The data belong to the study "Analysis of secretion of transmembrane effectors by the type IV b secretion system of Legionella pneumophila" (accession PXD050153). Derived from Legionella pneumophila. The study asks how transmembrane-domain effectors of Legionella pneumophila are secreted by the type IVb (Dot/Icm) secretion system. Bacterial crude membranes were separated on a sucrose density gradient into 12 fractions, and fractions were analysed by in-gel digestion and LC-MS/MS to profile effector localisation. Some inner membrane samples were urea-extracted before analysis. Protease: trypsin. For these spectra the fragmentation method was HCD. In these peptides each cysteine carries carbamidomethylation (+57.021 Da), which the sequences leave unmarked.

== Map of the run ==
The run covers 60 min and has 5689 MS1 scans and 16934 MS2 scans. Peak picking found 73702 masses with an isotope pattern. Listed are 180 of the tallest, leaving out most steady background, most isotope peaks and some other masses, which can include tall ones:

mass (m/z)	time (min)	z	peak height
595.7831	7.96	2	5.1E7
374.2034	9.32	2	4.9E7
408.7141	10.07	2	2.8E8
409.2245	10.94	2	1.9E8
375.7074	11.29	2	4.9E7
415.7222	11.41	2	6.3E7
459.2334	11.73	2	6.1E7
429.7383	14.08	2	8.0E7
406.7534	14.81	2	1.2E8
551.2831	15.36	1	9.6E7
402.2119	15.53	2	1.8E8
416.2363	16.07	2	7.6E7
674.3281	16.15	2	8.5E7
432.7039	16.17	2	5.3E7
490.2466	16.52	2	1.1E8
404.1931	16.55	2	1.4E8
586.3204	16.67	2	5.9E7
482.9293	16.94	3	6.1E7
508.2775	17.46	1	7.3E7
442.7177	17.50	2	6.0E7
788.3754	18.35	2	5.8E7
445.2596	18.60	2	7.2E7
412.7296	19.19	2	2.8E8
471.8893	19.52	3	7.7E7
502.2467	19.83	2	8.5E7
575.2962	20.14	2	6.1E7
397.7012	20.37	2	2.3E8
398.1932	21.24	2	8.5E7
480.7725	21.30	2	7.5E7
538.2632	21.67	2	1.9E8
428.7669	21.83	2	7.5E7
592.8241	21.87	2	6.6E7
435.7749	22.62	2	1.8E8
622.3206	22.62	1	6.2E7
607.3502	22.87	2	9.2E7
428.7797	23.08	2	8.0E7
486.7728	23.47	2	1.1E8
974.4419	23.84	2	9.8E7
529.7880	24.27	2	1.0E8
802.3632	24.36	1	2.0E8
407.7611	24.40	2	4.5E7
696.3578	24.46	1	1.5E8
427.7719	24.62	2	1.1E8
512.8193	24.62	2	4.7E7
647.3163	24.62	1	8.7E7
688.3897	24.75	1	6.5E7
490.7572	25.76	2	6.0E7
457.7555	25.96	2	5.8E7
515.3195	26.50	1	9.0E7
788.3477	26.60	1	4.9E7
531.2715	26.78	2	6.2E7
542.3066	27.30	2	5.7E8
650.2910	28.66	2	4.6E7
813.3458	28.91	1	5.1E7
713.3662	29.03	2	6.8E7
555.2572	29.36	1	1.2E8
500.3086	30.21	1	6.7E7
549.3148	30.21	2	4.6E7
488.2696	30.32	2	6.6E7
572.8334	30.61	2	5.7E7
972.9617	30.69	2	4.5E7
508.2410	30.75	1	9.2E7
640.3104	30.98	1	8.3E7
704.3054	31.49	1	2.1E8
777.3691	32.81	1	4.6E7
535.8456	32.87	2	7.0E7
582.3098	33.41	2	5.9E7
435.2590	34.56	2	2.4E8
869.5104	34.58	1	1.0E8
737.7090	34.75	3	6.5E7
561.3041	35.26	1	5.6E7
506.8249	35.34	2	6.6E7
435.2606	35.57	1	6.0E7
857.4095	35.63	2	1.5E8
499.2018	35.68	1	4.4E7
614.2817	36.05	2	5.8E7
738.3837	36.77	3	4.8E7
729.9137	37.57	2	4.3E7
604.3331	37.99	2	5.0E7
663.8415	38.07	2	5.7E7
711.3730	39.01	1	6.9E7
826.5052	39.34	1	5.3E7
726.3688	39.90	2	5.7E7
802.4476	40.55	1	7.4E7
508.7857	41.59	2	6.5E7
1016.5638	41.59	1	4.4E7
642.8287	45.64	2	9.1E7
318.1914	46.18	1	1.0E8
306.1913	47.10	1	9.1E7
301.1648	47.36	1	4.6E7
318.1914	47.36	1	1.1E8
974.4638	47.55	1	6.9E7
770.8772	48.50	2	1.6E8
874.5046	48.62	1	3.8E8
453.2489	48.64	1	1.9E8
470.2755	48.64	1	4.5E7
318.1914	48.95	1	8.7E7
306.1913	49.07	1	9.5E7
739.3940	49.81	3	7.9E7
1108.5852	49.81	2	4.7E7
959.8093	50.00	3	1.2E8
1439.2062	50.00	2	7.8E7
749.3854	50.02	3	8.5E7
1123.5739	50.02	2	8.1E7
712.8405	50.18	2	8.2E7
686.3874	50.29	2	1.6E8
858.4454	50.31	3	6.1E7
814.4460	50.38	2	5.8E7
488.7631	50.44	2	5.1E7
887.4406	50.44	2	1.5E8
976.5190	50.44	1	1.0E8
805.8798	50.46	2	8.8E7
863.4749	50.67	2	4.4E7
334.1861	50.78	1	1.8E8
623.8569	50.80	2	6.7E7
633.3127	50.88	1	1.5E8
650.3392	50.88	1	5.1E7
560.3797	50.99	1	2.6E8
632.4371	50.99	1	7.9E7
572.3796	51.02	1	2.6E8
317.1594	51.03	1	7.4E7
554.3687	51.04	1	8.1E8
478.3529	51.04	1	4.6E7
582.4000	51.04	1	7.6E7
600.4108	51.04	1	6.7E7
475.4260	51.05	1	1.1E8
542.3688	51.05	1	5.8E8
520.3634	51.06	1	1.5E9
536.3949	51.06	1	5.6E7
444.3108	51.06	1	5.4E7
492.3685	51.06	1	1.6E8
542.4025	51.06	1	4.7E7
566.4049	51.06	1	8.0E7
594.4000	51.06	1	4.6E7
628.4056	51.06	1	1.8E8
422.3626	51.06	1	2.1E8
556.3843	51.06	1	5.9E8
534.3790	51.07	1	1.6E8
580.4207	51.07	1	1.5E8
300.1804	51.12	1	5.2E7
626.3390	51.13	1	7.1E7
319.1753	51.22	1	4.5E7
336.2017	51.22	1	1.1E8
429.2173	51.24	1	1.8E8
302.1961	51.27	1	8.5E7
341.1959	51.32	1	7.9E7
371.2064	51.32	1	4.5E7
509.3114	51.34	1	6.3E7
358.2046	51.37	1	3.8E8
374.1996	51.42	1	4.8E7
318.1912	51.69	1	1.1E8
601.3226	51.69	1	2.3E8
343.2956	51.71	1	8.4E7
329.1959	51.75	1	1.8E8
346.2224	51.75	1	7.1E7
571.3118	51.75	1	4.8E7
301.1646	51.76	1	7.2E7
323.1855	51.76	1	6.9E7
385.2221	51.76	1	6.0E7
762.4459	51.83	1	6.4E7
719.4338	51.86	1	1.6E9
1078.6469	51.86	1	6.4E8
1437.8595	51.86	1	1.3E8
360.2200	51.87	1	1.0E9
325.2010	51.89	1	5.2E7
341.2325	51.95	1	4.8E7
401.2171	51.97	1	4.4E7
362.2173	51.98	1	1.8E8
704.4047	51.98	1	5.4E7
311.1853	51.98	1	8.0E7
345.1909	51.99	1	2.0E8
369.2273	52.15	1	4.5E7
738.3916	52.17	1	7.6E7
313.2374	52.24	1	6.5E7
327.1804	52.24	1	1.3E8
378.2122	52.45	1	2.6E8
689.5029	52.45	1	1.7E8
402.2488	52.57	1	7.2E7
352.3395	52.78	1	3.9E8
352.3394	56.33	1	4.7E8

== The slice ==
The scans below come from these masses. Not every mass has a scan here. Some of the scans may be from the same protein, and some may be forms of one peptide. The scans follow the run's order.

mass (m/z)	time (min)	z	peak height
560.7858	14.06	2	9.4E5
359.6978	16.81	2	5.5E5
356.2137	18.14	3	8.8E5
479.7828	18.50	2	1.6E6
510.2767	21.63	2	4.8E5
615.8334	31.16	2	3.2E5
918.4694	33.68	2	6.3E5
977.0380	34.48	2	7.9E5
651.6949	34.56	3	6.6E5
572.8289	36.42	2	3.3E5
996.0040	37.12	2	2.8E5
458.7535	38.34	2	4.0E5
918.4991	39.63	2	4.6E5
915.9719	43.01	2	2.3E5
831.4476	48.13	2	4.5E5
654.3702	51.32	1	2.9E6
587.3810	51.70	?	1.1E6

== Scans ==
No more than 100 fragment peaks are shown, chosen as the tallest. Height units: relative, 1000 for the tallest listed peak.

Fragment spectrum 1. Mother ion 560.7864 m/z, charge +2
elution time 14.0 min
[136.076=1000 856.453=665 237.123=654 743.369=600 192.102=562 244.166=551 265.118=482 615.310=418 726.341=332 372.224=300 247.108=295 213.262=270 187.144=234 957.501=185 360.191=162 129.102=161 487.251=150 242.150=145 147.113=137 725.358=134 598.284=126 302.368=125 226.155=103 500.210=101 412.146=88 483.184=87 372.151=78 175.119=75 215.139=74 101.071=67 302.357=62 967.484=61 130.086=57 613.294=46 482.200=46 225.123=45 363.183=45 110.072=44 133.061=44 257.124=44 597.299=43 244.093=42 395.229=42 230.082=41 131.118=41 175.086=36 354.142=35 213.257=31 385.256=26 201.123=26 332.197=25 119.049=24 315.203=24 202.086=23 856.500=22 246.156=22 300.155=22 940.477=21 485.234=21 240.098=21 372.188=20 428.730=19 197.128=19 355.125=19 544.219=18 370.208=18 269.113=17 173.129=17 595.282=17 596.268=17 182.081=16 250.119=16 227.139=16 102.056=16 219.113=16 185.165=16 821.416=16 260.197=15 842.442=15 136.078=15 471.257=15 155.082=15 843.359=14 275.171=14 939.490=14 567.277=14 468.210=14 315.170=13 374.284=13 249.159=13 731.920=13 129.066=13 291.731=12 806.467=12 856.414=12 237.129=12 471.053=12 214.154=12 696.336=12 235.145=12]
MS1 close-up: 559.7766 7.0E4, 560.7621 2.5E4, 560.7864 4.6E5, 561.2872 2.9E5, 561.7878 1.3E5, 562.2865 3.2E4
Fragment matches: 147.113 (y1); 244.166 (y2); 315.203 (y3); 372.224 (y4); 487.251 (y5); 615.310 (y6); 743.369 (y7); 372.188 (y7++); 856.453 (y8); 428.730 (y8++); 957.501 (y9); 265.118 (b2); 129.102 (y1-H2O); 130.086 (y1-NH3); 226.155 (y2-H2O); 227.139 (y2-NH3); 597.299 (y6-H2O); 598.284 (y6-NH3); 725.358 (y7-H2O); 726.341 (y7-NH3); 363.183 (y7-H2O++); 939.490 (y9-H2O); 940.477 (y9-NH3); 247.108 (b2-H2O); 360.191 (b3-H2O); 237.123 (a2); 129.066 (int(GA)); 187.144 (int(TI-CO)); 197.128 (int(TI-H2O)); 214.154 (int(IQ-CO)); 215.139 (int(TI)); 242.150 (int(IQ)); 244.093 (int(QD)); 257.124 (int(QQ)); 370.208 (int(IQQ)); 372.151 (int(QQD)); 471.257 (int(TIQQ)); 485.234 (int(IQQD)); 101.071 (imm. Q); 136.076 (imm. Y)
Proposed peptide: YTIQQDGAPK
Confidence: firm
Source protein: Endolytic peptidoglycan transglycosylase RlpA (rlpA, A0AAN5PZV4)

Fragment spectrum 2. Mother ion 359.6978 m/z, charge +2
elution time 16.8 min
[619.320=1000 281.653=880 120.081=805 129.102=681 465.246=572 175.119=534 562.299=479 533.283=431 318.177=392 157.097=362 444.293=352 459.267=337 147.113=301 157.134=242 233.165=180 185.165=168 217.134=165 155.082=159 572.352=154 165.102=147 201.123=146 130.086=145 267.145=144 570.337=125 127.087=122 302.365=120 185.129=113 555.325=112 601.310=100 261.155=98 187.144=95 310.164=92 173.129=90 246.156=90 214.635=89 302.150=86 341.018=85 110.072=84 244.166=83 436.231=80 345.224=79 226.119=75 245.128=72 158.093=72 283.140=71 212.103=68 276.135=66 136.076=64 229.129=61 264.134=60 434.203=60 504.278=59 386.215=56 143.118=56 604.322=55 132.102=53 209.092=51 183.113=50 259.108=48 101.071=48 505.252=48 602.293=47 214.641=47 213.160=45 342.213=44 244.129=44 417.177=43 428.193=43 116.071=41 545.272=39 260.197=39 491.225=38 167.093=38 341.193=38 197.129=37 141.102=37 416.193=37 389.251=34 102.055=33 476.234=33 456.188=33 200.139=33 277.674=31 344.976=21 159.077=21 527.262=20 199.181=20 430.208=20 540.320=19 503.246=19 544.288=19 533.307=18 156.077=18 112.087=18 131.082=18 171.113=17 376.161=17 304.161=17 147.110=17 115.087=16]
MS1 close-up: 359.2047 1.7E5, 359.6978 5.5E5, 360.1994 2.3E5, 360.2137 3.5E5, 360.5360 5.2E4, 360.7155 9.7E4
Fragment matches: 147.113 (y1); 261.155 (y2); 318.177 (y3); 465.246 (y4); 562.299 (y5); 281.653 (y5++); 619.320 (y6); 310.164 (y6++); 157.097 (b2); 130.086 (y1-NH3); 244.129 (y2-NH3); 545.272 (y5-NH3); 602.293 (y6-NH3); 129.102 (a2); 127.087 (int(GP-CO)); 155.082 (int(GP)); 217.134 (int(PF-CO)); 245.128 (int(PF)); 302.150 (int(GPF)); 416.193 (int(PFGN)); 120.081 (imm. F)
Proposed peptide: VGPFGNK
Confidence: firm
Source protein: Endolytic peptidoglycan transglycosylase RlpA (rlpA, A0AAN5PZV4)

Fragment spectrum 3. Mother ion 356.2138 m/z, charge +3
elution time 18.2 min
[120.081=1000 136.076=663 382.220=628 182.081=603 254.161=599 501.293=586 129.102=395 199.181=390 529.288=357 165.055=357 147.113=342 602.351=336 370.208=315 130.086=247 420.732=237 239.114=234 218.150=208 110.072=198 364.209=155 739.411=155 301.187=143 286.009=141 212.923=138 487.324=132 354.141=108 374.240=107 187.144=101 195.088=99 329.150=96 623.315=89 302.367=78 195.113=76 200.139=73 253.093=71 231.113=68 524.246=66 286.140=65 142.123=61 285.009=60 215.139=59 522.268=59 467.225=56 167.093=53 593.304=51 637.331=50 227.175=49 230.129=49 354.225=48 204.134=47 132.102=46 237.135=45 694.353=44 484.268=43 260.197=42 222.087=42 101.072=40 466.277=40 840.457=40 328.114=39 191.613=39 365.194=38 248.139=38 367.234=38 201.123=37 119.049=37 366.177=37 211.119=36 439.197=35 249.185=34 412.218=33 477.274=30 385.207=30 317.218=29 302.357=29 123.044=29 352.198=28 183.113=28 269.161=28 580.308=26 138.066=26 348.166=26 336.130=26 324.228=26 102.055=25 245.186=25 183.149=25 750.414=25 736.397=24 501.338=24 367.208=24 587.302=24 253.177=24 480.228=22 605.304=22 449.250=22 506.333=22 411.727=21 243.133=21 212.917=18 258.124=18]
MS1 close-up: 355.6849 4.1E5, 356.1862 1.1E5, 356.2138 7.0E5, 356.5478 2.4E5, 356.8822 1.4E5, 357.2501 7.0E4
Fragment matches: 147.113 (y1); 218.150 (y2); 317.218 (y3); 374.240 (y4); 487.324 (y5); 602.351 (y6); 739.411 (y7); 370.208 (y7++); 840.457 (y8); 420.732 (y8++); 477.274 (y9++); 227.175 (b2); 580.308 (b5); 750.414 (b7); 129.102 (y1-H2O); 130.086 (y1-NH3); 200.139 (y2-H2O); 201.123 (y2-NH3); 411.727 (y8-H2O++); 412.218 (y8-NH3++); 199.181 (a2); 286.140 (int(DLG)); 336.130 (int(THD-H2O)); 352.198 (int(ITH)); 354.141 (int(THD)); 366.177 (int(HDL)); 385.207 (int(DLGV)); 467.225 (int(ITHD)); 110.072 (imm. H)
Proposed peptide: LITHDLGVAK
Confidence: firm
Source protein: ABC-type dipeptide transporter (JBJ86_09200, A0AAN5T0W8)

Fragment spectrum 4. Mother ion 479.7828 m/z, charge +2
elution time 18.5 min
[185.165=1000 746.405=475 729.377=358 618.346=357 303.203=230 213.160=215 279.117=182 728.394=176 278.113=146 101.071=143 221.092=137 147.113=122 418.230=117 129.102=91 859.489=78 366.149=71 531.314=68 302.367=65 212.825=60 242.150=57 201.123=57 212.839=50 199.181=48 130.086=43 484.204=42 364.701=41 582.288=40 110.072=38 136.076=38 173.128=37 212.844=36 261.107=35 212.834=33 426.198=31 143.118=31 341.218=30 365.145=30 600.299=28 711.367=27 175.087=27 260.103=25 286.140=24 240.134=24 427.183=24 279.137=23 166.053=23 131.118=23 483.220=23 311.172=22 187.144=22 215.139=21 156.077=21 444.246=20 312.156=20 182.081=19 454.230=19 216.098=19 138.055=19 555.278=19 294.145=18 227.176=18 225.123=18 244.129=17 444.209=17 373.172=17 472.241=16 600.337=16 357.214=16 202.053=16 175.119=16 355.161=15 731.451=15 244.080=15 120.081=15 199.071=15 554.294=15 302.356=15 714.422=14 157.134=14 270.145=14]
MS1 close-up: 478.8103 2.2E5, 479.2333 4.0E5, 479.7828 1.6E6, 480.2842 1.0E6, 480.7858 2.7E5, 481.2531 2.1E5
Fragment matches: 147.113 (y1); 303.203 (y3); 418.230 (y4); 531.314 (y5); 618.346 (y6); 746.405 (y7); 859.489 (y8); 213.160 (b2); 341.218 (b3); 129.102 (y1-H2O); 130.086 (y1-NH3); 600.337 (y6-H2O); 728.394 (y7-H2O); 729.377 (y7-NH3); 364.701 (y7-H2O++); 185.165 (a2); 173.128 (int(SI-CO)); 201.123 (int(SI)); 216.098 (int(QS)); 242.150 (int(IQ)); 286.140 (int(IDG)); 373.172 (int(SIDG)); 444.209 (int(QSID)); 101.071 (imm. Q)
Proposed peptide: VIQSIDGVK
Confidence: firm
Source protein: Cation transporter (JBJ86_09680, A0AAN5PHP8)

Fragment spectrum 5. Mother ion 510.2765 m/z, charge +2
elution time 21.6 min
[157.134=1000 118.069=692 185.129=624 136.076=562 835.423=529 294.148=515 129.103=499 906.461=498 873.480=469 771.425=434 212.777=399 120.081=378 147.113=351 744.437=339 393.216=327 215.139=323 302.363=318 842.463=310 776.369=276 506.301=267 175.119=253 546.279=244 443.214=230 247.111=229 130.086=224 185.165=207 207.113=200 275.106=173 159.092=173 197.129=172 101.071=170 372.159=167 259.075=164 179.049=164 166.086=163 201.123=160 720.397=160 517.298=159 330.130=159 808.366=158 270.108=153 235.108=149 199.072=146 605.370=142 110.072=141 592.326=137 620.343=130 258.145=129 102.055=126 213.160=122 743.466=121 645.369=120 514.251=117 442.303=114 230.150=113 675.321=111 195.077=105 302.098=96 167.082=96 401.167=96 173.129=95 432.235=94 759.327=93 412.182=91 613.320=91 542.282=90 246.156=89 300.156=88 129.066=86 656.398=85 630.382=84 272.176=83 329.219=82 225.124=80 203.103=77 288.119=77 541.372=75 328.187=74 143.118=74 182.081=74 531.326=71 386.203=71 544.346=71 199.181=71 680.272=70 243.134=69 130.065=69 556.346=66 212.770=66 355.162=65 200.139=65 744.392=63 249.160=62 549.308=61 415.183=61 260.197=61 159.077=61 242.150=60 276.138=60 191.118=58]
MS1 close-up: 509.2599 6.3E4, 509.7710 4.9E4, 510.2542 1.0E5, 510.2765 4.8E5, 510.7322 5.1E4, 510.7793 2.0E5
Fragment matches: 147.113 (y1); 294.148 (y2); 393.216 (y3); 506.301 (y4); 605.370 (y5); 720.397 (y6); 835.423 (y7); 906.461 (y8); 185.129 (b2); 300.156 (b3); 415.183 (b4); 514.251 (b5); 129.103 (y1-H2O); 130.086 (y1-NH3); 230.150 (y2-CH4SO); 276.138 (y2-H2O); 329.219 (y3-CH4SO); 442.303 (y4-CH4SO); 541.372 (y5-CH4SO); 656.398 (y6-CH4SO); 771.425 (y7-CH4SO); 842.463 (y8-CH4SO); 157.134 (a2); 302.098 (int(ADD)); 328.187 (int(DVL)); 330.130 (int(DDV)); 401.167 (int(ADDV)); 443.214 (int(DDVL))
Proposed peptide: IADDVLVM[+15.9949]K
Confidence: firm
Source protein: ABC-type dipeptide transporter (JBJ86_09200, A0AAN5T0W8)

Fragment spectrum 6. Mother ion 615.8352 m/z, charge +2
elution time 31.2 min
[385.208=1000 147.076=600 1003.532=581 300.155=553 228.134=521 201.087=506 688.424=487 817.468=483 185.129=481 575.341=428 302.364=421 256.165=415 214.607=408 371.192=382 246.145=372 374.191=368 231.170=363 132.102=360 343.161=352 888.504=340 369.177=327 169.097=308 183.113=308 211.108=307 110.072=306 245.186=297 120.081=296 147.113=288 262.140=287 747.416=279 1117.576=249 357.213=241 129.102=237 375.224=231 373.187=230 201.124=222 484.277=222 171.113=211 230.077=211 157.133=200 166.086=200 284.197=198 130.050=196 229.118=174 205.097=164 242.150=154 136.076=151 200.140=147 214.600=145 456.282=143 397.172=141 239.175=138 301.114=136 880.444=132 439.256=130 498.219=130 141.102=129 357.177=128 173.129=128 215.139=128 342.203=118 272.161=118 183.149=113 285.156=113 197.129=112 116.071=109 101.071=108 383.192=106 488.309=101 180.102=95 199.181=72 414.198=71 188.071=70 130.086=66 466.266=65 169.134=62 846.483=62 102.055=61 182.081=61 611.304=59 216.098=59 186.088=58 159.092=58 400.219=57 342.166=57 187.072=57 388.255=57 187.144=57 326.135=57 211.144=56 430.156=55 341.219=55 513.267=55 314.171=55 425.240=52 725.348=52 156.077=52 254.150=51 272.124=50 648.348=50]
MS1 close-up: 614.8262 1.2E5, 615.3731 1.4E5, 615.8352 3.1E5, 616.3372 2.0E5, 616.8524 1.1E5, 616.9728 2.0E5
Fragment matches: 147.113 (y1); 262.140 (y2); 375.224 (y3); 488.309 (y4); 575.341 (y5); 688.424 (y6); 817.468 (y7); 888.504 (y8); 1003.532 (y9); 1117.576 (y10); 228.134 (b2); 343.161 (b3); 414.198 (b4); 129.102 (y1-H2O); 130.086 (y1-NH3); 357.213 (y3-H2O); 211.108 (b2-NH3); 326.135 (b3-NH3); 397.172 (b4-NH3); 725.348 (b7-H2O); 200.140 (a2); 301.114 (int(NDA)); 314.171 (int(AEL)); 342.203 (int(IID)); 430.156 (int(NDAE)); 102.055 (imm. E)
Proposed peptide: LNDAELSIIDK
Confidence: firm
Source protein: Ribose-phosphate pyrophosphokinase (prsA, A0A128SSR2)

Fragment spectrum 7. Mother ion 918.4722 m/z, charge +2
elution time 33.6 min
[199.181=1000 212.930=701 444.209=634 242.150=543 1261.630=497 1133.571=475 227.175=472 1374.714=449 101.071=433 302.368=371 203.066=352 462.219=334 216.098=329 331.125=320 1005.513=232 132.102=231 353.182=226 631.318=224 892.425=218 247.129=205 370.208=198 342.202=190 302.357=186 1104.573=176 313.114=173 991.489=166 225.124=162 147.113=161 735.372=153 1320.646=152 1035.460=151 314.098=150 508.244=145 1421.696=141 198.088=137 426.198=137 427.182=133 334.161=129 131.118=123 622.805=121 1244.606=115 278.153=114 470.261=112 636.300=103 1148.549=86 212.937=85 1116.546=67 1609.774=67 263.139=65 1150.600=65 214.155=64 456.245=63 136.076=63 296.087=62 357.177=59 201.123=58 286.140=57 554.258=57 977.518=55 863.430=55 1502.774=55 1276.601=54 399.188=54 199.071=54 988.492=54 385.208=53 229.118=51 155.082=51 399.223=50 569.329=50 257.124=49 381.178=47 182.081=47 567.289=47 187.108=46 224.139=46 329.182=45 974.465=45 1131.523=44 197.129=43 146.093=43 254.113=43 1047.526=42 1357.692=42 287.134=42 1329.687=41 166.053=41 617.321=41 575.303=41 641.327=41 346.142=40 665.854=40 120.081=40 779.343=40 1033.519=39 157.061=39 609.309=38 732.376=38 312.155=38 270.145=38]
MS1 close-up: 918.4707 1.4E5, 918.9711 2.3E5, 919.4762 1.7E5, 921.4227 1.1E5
Fragment matches: 147.113 (y1); 278.153 (y2); 508.244 (y4); 636.300 (y5); 735.372 (y6); 863.430 (y7); 991.489 (y8); 1104.573 (y9); 1320.646 (y11); 1421.696 (y12); 1609.774 (y14); 227.175 (b2); 732.376 (b7); 974.465 (y8-NH3); 199.181 (a2); 329.182 (int(VQT)); 370.208 (int(LQQ)); 101.071 (imm. Q)
Proposed peptide: LISTTSELQQVQTEMK
Confidence: firm
Source protein: TolC family protein (JBJ86_06840, A0AAN5PHH6)

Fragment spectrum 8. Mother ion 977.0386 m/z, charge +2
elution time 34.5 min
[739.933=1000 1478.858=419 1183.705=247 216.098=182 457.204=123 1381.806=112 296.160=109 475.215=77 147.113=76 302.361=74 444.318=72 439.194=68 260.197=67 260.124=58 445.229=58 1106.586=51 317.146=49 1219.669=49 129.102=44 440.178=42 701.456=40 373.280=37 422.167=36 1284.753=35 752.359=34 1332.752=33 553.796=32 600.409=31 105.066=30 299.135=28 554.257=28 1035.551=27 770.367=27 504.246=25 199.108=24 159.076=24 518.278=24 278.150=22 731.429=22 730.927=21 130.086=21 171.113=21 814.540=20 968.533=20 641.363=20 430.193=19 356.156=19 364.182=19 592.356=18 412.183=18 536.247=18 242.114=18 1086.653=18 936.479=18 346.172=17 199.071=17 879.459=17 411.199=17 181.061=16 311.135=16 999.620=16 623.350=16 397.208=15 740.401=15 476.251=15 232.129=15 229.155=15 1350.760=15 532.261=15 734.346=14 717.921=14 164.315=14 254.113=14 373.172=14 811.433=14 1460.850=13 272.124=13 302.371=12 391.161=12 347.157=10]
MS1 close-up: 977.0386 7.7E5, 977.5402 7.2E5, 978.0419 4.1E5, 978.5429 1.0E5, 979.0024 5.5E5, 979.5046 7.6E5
Fragment matches: 147.113 (y1); 260.197 (y2); 373.280 (y3); 444.318 (y4); 600.409 (y6); 701.456 (y7); 814.540 (y8); 999.620 (y10); 1086.653 (y11); 1183.705 (y12); 592.356 (y12++); 1284.753 (y13); 1381.806 (y14); 1478.858 (y15); 739.933 (y15++); 216.098 (b2); 317.146 (b3); 475.215 (b5); 770.367 (b8); 129.102 (y1-H2O); 130.086 (y1-NH3); 1460.850 (y15-H2O); 730.927 (y15-H2O++); 199.071 (b2-NH3); 299.135 (b3-H2O); 356.156 (b4-H2O); 457.204 (b5-H2O); 554.257 (b6-H2O); 752.359 (b8-H2O); 159.076 (int(TG)); 171.113 (int(VA)); 199.108 (int(TP)); 242.114 (int(PSG)); 260.124 (int(TGT)); 278.150 (int(TPP-H2O)); 296.160 (int(TPP)); 397.208 (int(TPPT)); 731.429 (y15-H2O++ iso1)
Proposed peptide: SQTGTPPTPSGQITGVALLK
Confidence: firm
Source protein: Major outer membrane protein (JBK99_15245, A0AAN5Q3G7)

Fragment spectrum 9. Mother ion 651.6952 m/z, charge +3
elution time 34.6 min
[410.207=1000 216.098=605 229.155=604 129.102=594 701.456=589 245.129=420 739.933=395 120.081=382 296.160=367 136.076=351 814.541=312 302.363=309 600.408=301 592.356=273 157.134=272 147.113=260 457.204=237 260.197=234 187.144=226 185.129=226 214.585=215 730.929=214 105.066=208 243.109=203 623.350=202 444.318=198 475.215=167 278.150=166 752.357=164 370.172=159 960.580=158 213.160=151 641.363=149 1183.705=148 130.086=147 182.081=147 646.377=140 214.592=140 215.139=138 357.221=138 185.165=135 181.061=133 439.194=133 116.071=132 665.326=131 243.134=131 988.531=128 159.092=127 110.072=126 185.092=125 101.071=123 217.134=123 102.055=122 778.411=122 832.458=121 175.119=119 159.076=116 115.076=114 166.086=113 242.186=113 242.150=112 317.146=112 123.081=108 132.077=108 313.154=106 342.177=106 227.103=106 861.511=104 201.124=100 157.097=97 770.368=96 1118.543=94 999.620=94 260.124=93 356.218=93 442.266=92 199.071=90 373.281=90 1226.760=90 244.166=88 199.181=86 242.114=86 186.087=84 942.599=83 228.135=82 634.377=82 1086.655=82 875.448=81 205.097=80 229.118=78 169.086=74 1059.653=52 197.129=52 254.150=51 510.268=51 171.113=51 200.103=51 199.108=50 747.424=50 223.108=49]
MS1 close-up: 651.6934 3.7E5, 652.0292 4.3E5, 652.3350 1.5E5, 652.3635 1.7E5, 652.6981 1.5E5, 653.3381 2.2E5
The same neutral mass as scan 8, at another charge and at about the same time. Recurring here: scan 8's y6, y7, y8, y10, y11, y12, y12++ and y15++.
Fragment matches: 147.113 (y1); 260.197 (y2); 373.281 (y3); 187.144 (y3++); 444.318 (y4); 600.408 (y6); 701.456 (y7); 814.541 (y8); 942.599 (y9); 999.620 (y10); 1086.655 (y11); 1183.705 (y12); 592.356 (y12++); 739.933 (y15++); 216.098 (b2); 317.146 (b3); 475.215 (b5); 770.368 (b8); 129.102 (y1-H2O); 130.086 (y1-NH3); 242.186 (y2-H2O); 730.929 (y15-H2O++); 199.071 (b2-NH3); 457.204 (b5-H2O); 752.357 (b8-H2O); 228.135 (int(GVA)); 242.114 (int(PSG)); 260.124 (int(TGT)); 278.150 (int(TPP-H2O)); 296.160 (int(TPP)); 370.172 (int(PSGQ)); 101.071 (imm. Q)
Proposed peptide: SQTGTPPTPSGQITGVALLK
Confidence: firm
Source protein: Major outer membrane protein (JBK99_15245, A0AAN5Q3G7)

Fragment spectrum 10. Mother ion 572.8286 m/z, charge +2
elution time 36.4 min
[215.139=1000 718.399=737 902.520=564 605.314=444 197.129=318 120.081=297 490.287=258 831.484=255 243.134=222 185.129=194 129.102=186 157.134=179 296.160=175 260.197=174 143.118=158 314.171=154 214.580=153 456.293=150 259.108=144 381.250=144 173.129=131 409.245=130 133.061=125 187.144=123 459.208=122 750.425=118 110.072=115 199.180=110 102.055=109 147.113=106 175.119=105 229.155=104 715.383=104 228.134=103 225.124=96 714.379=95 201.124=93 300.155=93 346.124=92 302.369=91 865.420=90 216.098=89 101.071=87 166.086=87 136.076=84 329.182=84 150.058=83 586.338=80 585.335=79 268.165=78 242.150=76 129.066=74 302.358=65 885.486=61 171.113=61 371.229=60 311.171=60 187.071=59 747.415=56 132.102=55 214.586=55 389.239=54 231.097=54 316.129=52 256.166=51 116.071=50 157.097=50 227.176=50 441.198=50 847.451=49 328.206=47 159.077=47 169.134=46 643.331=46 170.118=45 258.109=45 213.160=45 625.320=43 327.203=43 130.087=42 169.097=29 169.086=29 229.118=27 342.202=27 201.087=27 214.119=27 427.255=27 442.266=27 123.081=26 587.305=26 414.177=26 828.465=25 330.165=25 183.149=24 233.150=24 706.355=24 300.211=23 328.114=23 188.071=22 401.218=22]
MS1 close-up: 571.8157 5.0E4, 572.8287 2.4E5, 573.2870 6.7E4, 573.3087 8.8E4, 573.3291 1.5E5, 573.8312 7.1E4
Fragment matches: 147.113 (y1); 260.197 (y2); 389.239 (y3); 490.287 (y4); 605.314 (y5); 718.399 (y6); 831.484 (y7); 902.520 (y8); 243.134 (b2); 314.171 (b3); 427.255 (b4); 129.102 (y1-H2O); 130.087 (y1-NH3); 371.229 (y3-H2O); 587.305 (y5-H2O); 885.486 (y8-NH3); 225.124 (b2-H2O); 296.160 (b3-H2O); 409.245 (b4-H2O); 102.055 (a1); 215.139 (a2); 157.134 (int(IA-CO)); 185.129 (int(IA)); 199.180 (int(LL-CO)); 201.124 (int(LD-CO)); 227.176 (int(LL)); 229.118 (int(LD)); 231.097 (int(TE)); 328.114 (int(DTE-H2O)); 330.165 (int(LDT)); 342.202 (int(LLD)); 346.124 (int(DTE)); 459.208 (int(LDTE))
Proposed peptide: EIALLDTEIK
Confidence: firm
Source protein: FUSC family protein (JBJ86_06690, A0AAN5PHE9)

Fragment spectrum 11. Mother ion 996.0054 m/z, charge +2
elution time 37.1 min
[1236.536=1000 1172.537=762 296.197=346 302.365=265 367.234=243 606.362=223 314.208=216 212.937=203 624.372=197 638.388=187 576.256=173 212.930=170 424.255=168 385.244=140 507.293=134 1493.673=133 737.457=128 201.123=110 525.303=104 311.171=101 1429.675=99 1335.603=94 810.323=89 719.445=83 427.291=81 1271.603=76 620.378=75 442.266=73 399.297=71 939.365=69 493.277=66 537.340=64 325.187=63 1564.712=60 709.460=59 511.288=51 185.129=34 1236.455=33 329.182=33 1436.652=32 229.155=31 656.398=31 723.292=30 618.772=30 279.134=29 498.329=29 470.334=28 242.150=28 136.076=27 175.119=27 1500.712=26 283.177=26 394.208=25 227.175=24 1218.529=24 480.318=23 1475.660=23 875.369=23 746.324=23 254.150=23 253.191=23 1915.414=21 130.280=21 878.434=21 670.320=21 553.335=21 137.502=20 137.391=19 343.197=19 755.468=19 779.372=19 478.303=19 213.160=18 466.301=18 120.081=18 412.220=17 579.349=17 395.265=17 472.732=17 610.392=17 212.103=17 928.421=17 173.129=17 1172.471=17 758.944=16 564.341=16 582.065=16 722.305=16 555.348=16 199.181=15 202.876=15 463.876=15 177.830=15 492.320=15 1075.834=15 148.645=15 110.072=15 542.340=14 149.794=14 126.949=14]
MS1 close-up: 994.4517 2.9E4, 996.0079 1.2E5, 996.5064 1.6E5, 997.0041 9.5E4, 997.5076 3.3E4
Fragment matches: 175.119 (y1); 576.256 (y5); 723.292 (y6); 810.323 (y7); 939.365 (y8); 1236.536 (y11); 618.772 (y11++); 1335.603 (y12); 1436.652 (y13); 1493.673 (y14); 1564.712 (y15); 201.123 (b2); 314.208 (b3); 427.291 (b4); 498.329 (b5); 555.348 (b6); 656.398 (b7); 755.468 (b8); 746.324 (y7-CH4SO); 875.369 (y8-CH4SO); 1172.537 (y11-CH4SO); 1218.529 (y11-H2O); 1271.603 (y12-CH4SO); 1429.675 (y14-CH4SO); 1475.660 (y14-H2O); 1500.712 (y15-CH4SO); 296.197 (b3-H2O); 480.318 (b5-H2O); 537.340 (b6-H2O); 638.388 (b7-H2O); 737.457 (b8-H2O); 173.129 (a2); 399.297 (a4); 470.334 (a5); 185.129 (int(IA)); 199.181 (int(II-CO)); 227.175 (int(II)); 242.150 (int(IAG)); 329.182 (int(AGTV)); 343.197 (int(IAGT)); 385.244 (int(SIIA))
Proposed peptide: LSIIAGTVPSLESM[+15.9949]PSGCR
Confidence: firm
Source protein: ABC-type dipeptide transporter (JBJ86_09200, A0AAN5T0W8)

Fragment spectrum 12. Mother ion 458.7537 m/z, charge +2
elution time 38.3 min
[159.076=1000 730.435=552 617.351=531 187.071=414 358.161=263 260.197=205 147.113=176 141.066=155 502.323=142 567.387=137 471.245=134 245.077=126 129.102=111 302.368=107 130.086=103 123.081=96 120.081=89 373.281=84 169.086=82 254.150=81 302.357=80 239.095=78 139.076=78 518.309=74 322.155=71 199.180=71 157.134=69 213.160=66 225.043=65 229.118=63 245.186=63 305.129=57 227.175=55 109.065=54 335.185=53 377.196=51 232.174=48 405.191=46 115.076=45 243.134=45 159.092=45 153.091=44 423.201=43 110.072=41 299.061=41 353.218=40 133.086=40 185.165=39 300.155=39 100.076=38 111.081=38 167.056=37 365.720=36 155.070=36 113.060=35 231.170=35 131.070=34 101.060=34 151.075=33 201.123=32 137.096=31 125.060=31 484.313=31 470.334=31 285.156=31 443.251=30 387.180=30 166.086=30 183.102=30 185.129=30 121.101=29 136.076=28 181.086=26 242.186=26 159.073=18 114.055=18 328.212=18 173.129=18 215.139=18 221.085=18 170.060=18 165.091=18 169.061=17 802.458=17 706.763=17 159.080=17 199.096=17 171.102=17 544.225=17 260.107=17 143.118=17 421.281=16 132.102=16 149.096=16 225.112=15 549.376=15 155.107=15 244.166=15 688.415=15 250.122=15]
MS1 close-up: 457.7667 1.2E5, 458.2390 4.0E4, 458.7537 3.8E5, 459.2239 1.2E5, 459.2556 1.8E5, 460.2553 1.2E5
Fragment matches: 147.113 (y1); 260.197 (y2); 373.281 (y3); 502.323 (y4); 617.351 (y5); 730.435 (y6); 365.720 (y6++); 187.071 (b2); 300.155 (b3); 544.225 (b5); 129.102 (y1-H2O); 130.086 (y1-NH3); 242.186 (y2-H2O); 484.313 (y4-H2O); 169.061 (b2-H2O); 159.076 (a2); 157.134 (int(AL-CO)); 185.129 (int(AL)); 199.180 (int(LL-CO)); 201.123 (int(LD-CO)); 215.139 (int(EL-CO)); 227.175 (int(LL)); 229.118 (int(LD)); 243.134 (int(EL)); 245.077 (int(DE)); 358.161 (int(LDE)); 471.245 (int(LDEL))
Proposed peptide: DALDELLK
Confidence: firm
Source protein: Cation transporter (JBJ86_09680, A0AAN5PHP8)

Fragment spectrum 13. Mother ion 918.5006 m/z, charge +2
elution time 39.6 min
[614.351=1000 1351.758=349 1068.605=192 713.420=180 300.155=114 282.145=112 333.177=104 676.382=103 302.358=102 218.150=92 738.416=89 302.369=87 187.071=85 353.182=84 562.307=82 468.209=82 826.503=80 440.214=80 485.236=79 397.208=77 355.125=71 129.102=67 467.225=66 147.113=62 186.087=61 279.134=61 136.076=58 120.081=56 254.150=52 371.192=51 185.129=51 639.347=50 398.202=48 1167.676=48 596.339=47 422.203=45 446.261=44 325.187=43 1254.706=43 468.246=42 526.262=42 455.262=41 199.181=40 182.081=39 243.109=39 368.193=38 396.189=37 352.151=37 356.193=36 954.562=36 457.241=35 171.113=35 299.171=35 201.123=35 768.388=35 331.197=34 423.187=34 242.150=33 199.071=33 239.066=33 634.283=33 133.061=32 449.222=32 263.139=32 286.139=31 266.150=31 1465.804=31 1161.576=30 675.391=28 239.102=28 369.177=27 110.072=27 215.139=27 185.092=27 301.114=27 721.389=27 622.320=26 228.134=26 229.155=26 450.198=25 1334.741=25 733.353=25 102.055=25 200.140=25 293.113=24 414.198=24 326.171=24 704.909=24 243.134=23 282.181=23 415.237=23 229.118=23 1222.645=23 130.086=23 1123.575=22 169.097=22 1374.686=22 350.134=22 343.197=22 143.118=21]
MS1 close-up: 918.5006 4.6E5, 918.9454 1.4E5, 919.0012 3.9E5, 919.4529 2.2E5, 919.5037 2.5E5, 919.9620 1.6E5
Fragment matches: 147.113 (y1); 218.150 (y2); 333.177 (y3); 446.261 (y4); 614.351 (y6); 713.420 (y7); 826.503 (y8); 954.562 (y9); 1068.605 (y10); 1167.676 (y11); 1254.706 (y12); 1351.758 (y13); 676.382 (y13++); 1465.804 (y14); 187.071 (b2); 300.155 (b3); 371.192 (b4); 485.236 (b5); 768.388 (b8); 1123.575 (b11); 1222.645 (b12); 129.102 (y1-H2O); 130.086 (y1-NH3); 200.140 (y2-H2O); 201.123 (y2-NH3); 596.339 (y6-H2O); 1334.741 (y13-NH3); 282.145 (b3-H2O); 353.182 (b4-H2O); 467.225 (b5-H2O); 468.209 (b5-NH3); 102.055 (a1); 343.197 (a4); 457.241 (a5); 143.118 (int(GL-CO)); 169.097 (int(PA)); 171.113 (int(GL)); 185.092 (int(PS)); 185.129 (int(LA)); 186.087 (int(AN)); 229.118 (int(LD)); 242.150 (int(QL)); 243.109 (int(NQ)); 282.181 (int(PAL)); 299.171 (int(LAN)); 356.193 (int(NQL)); 397.208 (int(PALD)); 398.202 (int(NPSV)); 455.262 (int(VNQL)); 468.246 (int(PALDA)); 526.262 (int(PSVNQ)); 639.347 (int(PSVNQL))
Proposed peptide: EGLANPSVNQLVPALDAK
Confidence: firm
Source protein: Major outer membrane protein (JBK99_15245, A0AAN5Q3G7)

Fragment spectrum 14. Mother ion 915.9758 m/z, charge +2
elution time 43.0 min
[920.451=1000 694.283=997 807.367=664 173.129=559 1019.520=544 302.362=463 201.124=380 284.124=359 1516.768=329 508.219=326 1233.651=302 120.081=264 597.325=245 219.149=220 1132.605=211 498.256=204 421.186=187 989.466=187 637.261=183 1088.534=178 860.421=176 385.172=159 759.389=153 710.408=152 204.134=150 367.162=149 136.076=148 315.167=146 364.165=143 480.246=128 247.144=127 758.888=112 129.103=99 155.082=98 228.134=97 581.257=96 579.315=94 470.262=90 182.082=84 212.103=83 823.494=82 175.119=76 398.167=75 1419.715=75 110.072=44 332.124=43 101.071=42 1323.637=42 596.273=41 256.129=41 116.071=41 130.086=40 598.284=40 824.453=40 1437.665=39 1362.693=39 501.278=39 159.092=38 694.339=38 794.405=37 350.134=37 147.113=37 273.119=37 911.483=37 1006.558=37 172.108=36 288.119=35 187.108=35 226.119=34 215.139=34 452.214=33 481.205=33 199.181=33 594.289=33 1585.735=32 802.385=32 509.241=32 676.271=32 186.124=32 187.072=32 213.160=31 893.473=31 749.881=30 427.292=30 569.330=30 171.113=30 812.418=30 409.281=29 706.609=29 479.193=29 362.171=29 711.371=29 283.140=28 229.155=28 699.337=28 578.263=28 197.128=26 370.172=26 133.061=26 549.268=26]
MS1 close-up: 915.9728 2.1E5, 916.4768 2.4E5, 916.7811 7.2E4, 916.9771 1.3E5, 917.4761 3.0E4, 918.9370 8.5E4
Fragment matches: 147.113 (y1); 204.134 (y2); 364.165 (y3); 421.186 (y4); 508.219 (y5); 637.261 (y6); 694.283 (y7); 807.367 (y8); 920.451 (y9); 1019.520 (y10); 1132.605 (y11); 1233.651 (y12); 1362.693 (y13); 1419.715 (y14); 1516.768 (y15); 758.888 (y15++); 201.124 (b2); 315.167 (b3); 598.284 (b6); 699.337 (b7); 812.418 (b8); 911.483 (b9); 129.103 (y1-H2O); 130.086 (y1-NH3); 186.124 (y2-H2O); 187.108 (y2-NH3); 676.271 (y7-H2O); 749.881 (y15-H2O++); 452.214 (b5-NH3); 581.257 (b6-NH3); 794.405 (b8-H2O); 893.473 (b9-H2O); 1006.558 (b10-H2O); 173.129 (a2); 155.082 (int(PG)); 171.113 (int(LG)); 187.072 (int(GE)); 197.128 (int(TL-H2O)); 212.103 (int(NP)); 213.160 (int(LV)); 215.139 (int(TL)); 228.134 (int(LN)); 284.124 (int(PGE)); 288.119 (int(GET)); 385.172 (int(PGET)); 398.167 (int(NPGE)); 427.292 (int(TLVL)); 498.256 (int(PGETL)); 597.325 (int(PGETLV)); 759.389 (y15++ iso1)
Proposed peptide: SLNPGETLVLLGESGCGK
Confidence: good
Source protein: ABC-type dipeptide transporter (JBJ86_09200, A0AAN5T0W8)

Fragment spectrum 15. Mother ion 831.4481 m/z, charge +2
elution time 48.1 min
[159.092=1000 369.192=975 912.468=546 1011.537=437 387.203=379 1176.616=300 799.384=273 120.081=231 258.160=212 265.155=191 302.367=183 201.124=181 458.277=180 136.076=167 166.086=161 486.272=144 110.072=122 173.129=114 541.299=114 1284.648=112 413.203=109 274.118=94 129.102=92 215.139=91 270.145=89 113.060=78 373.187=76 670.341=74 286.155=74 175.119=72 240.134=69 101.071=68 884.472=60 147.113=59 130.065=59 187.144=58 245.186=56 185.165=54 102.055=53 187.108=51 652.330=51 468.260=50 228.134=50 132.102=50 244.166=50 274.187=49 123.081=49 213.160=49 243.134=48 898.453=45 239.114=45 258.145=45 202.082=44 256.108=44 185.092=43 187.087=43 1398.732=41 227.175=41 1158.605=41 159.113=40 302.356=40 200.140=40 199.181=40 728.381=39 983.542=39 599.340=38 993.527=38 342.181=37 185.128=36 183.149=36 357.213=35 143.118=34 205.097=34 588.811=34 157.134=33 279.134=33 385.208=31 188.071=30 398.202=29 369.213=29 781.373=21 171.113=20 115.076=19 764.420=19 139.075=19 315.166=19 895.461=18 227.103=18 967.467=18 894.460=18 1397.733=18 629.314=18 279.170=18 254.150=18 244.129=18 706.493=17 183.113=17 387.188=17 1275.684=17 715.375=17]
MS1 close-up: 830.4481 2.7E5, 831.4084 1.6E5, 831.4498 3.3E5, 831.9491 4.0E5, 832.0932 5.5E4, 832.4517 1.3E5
Fragment matches: 166.086 (y1); 265.155 (y2); 764.420 (y6); 1176.616 (y10); 588.811 (y10++); 1275.684 (y11); 201.124 (b2); 387.203 (b3); 486.272 (b4); 1284.648 (b11); 1397.733 (b12); 1158.605 (y10-H2O); 183.113 (b2-H2O); 369.192 (b3-H2O); 468.260 (b4-H2O); 173.129 (a2); 458.277 (a4); 159.113 (int(SV-CO)); 185.092 (int(PS)); 185.165 (int(IV-CO)); 187.108 (int(SV)); 213.160 (int(IV)); 215.139 (int(EI-CO)); 240.134 (int(EK-H2O)); 243.134 (int(EI)); 256.108 (int(SW-H2O)); 258.145 (int(EK)); 258.160 (int(WV-CO)); 274.118 (int(SW)); 286.155 (int(WV)); 357.213 (int(VEK)); 373.187 (int(SWV)); 387.188 (int(EKE)); 413.203 (int(PSVE)); 541.299 (int(PSVEK)); 670.341 (int(PSVEKE)); 102.055 (imm. E); 120.081 (imm. F); 159.092 (imm. W)
Proposed peptide: ISWVPSVEKEEIVF
Confidence: firm
Source protein: ABC-type dipeptide transporter (JBJ86_09200, A0AAN5T0W8)

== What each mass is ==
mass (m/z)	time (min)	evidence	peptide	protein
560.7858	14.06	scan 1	YTIQQDGAPK	rlpA
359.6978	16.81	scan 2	VGPFGNK	rlpA
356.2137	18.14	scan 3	LITHDLGVAK	ABC-type dipeptide transporter (A0AAN5T0W8)
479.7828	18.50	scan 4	VIQSIDGVK	Cation transporter (A0AAN5PHP8)
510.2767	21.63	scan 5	IADDVLVM[+15.9949]K	ABC-type dipeptide transporter (A0AAN5T0W8)
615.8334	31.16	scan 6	LNDAELSIIDK	prsA
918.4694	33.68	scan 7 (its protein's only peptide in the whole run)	LISTTSELQQVQTEMK	TolC family protein (A0AAN5PHH6) (rests on one peptide)
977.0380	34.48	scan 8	SQTGTPPTPSGQITGVALLK	Major outer membrane protein (A0AAN5Q3G7)
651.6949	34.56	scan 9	SQTGTPPTPSGQITGVALLK	Major outer membrane protein (A0AAN5Q3G7)
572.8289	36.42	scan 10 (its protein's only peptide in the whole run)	EIALLDTEIK	FUSC family protein (A0AAN5PHE9) (rests on one peptide)
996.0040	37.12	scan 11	LSIIAGTVPSLESM[+15.9949]PSGCR	ABC-type dipeptide transporter (A0AAN5T0W8)
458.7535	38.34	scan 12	DALDELLK	Cation transporter (A0AAN5PHP8)
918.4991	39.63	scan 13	EGLANPSVNQLVPALDAK	Major outer membrane protein (A0AAN5Q3G7)
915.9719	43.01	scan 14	SLNPGETLVLLGESGCGK	ABC-type dipeptide transporter (A0AAN5T0W8)
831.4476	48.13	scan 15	ISWVPSVEKEEIVF	ABC-type dipeptide transporter (A0AAN5T0W8)
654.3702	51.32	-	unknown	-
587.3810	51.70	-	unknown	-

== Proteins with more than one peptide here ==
- Scans 1 and 2: 2 peptides of Endolytic peptidoglycan transglycosylase RlpA (rlpA, A0AAN5PZV4). These scans cover residues 49-58 and 244-250 of its 273 residues.
- Scans 3, 5, 11, 14 and 15: 5 peptides of ABC-type dipeptide transporter (JBJ86_09200, A0AAN5T0W8). These scans cover residues 34-51, 215-224, 273-291, 337-350 and 565-573 of its 606 residues.
- Scans 4 and 12: 2 peptides of Cation transporter (JBJ86_09680, A0AAN5PHP8). These scans cover residues 108-115 and 229-237 of its 387 residues.
- Scans 8, 9 and 13: 2 peptides of Major outer membrane protein (JBK99_15245, A0AAN5Q3G7). These scans cover residues 133-152 and 274-291 of its 363 residues.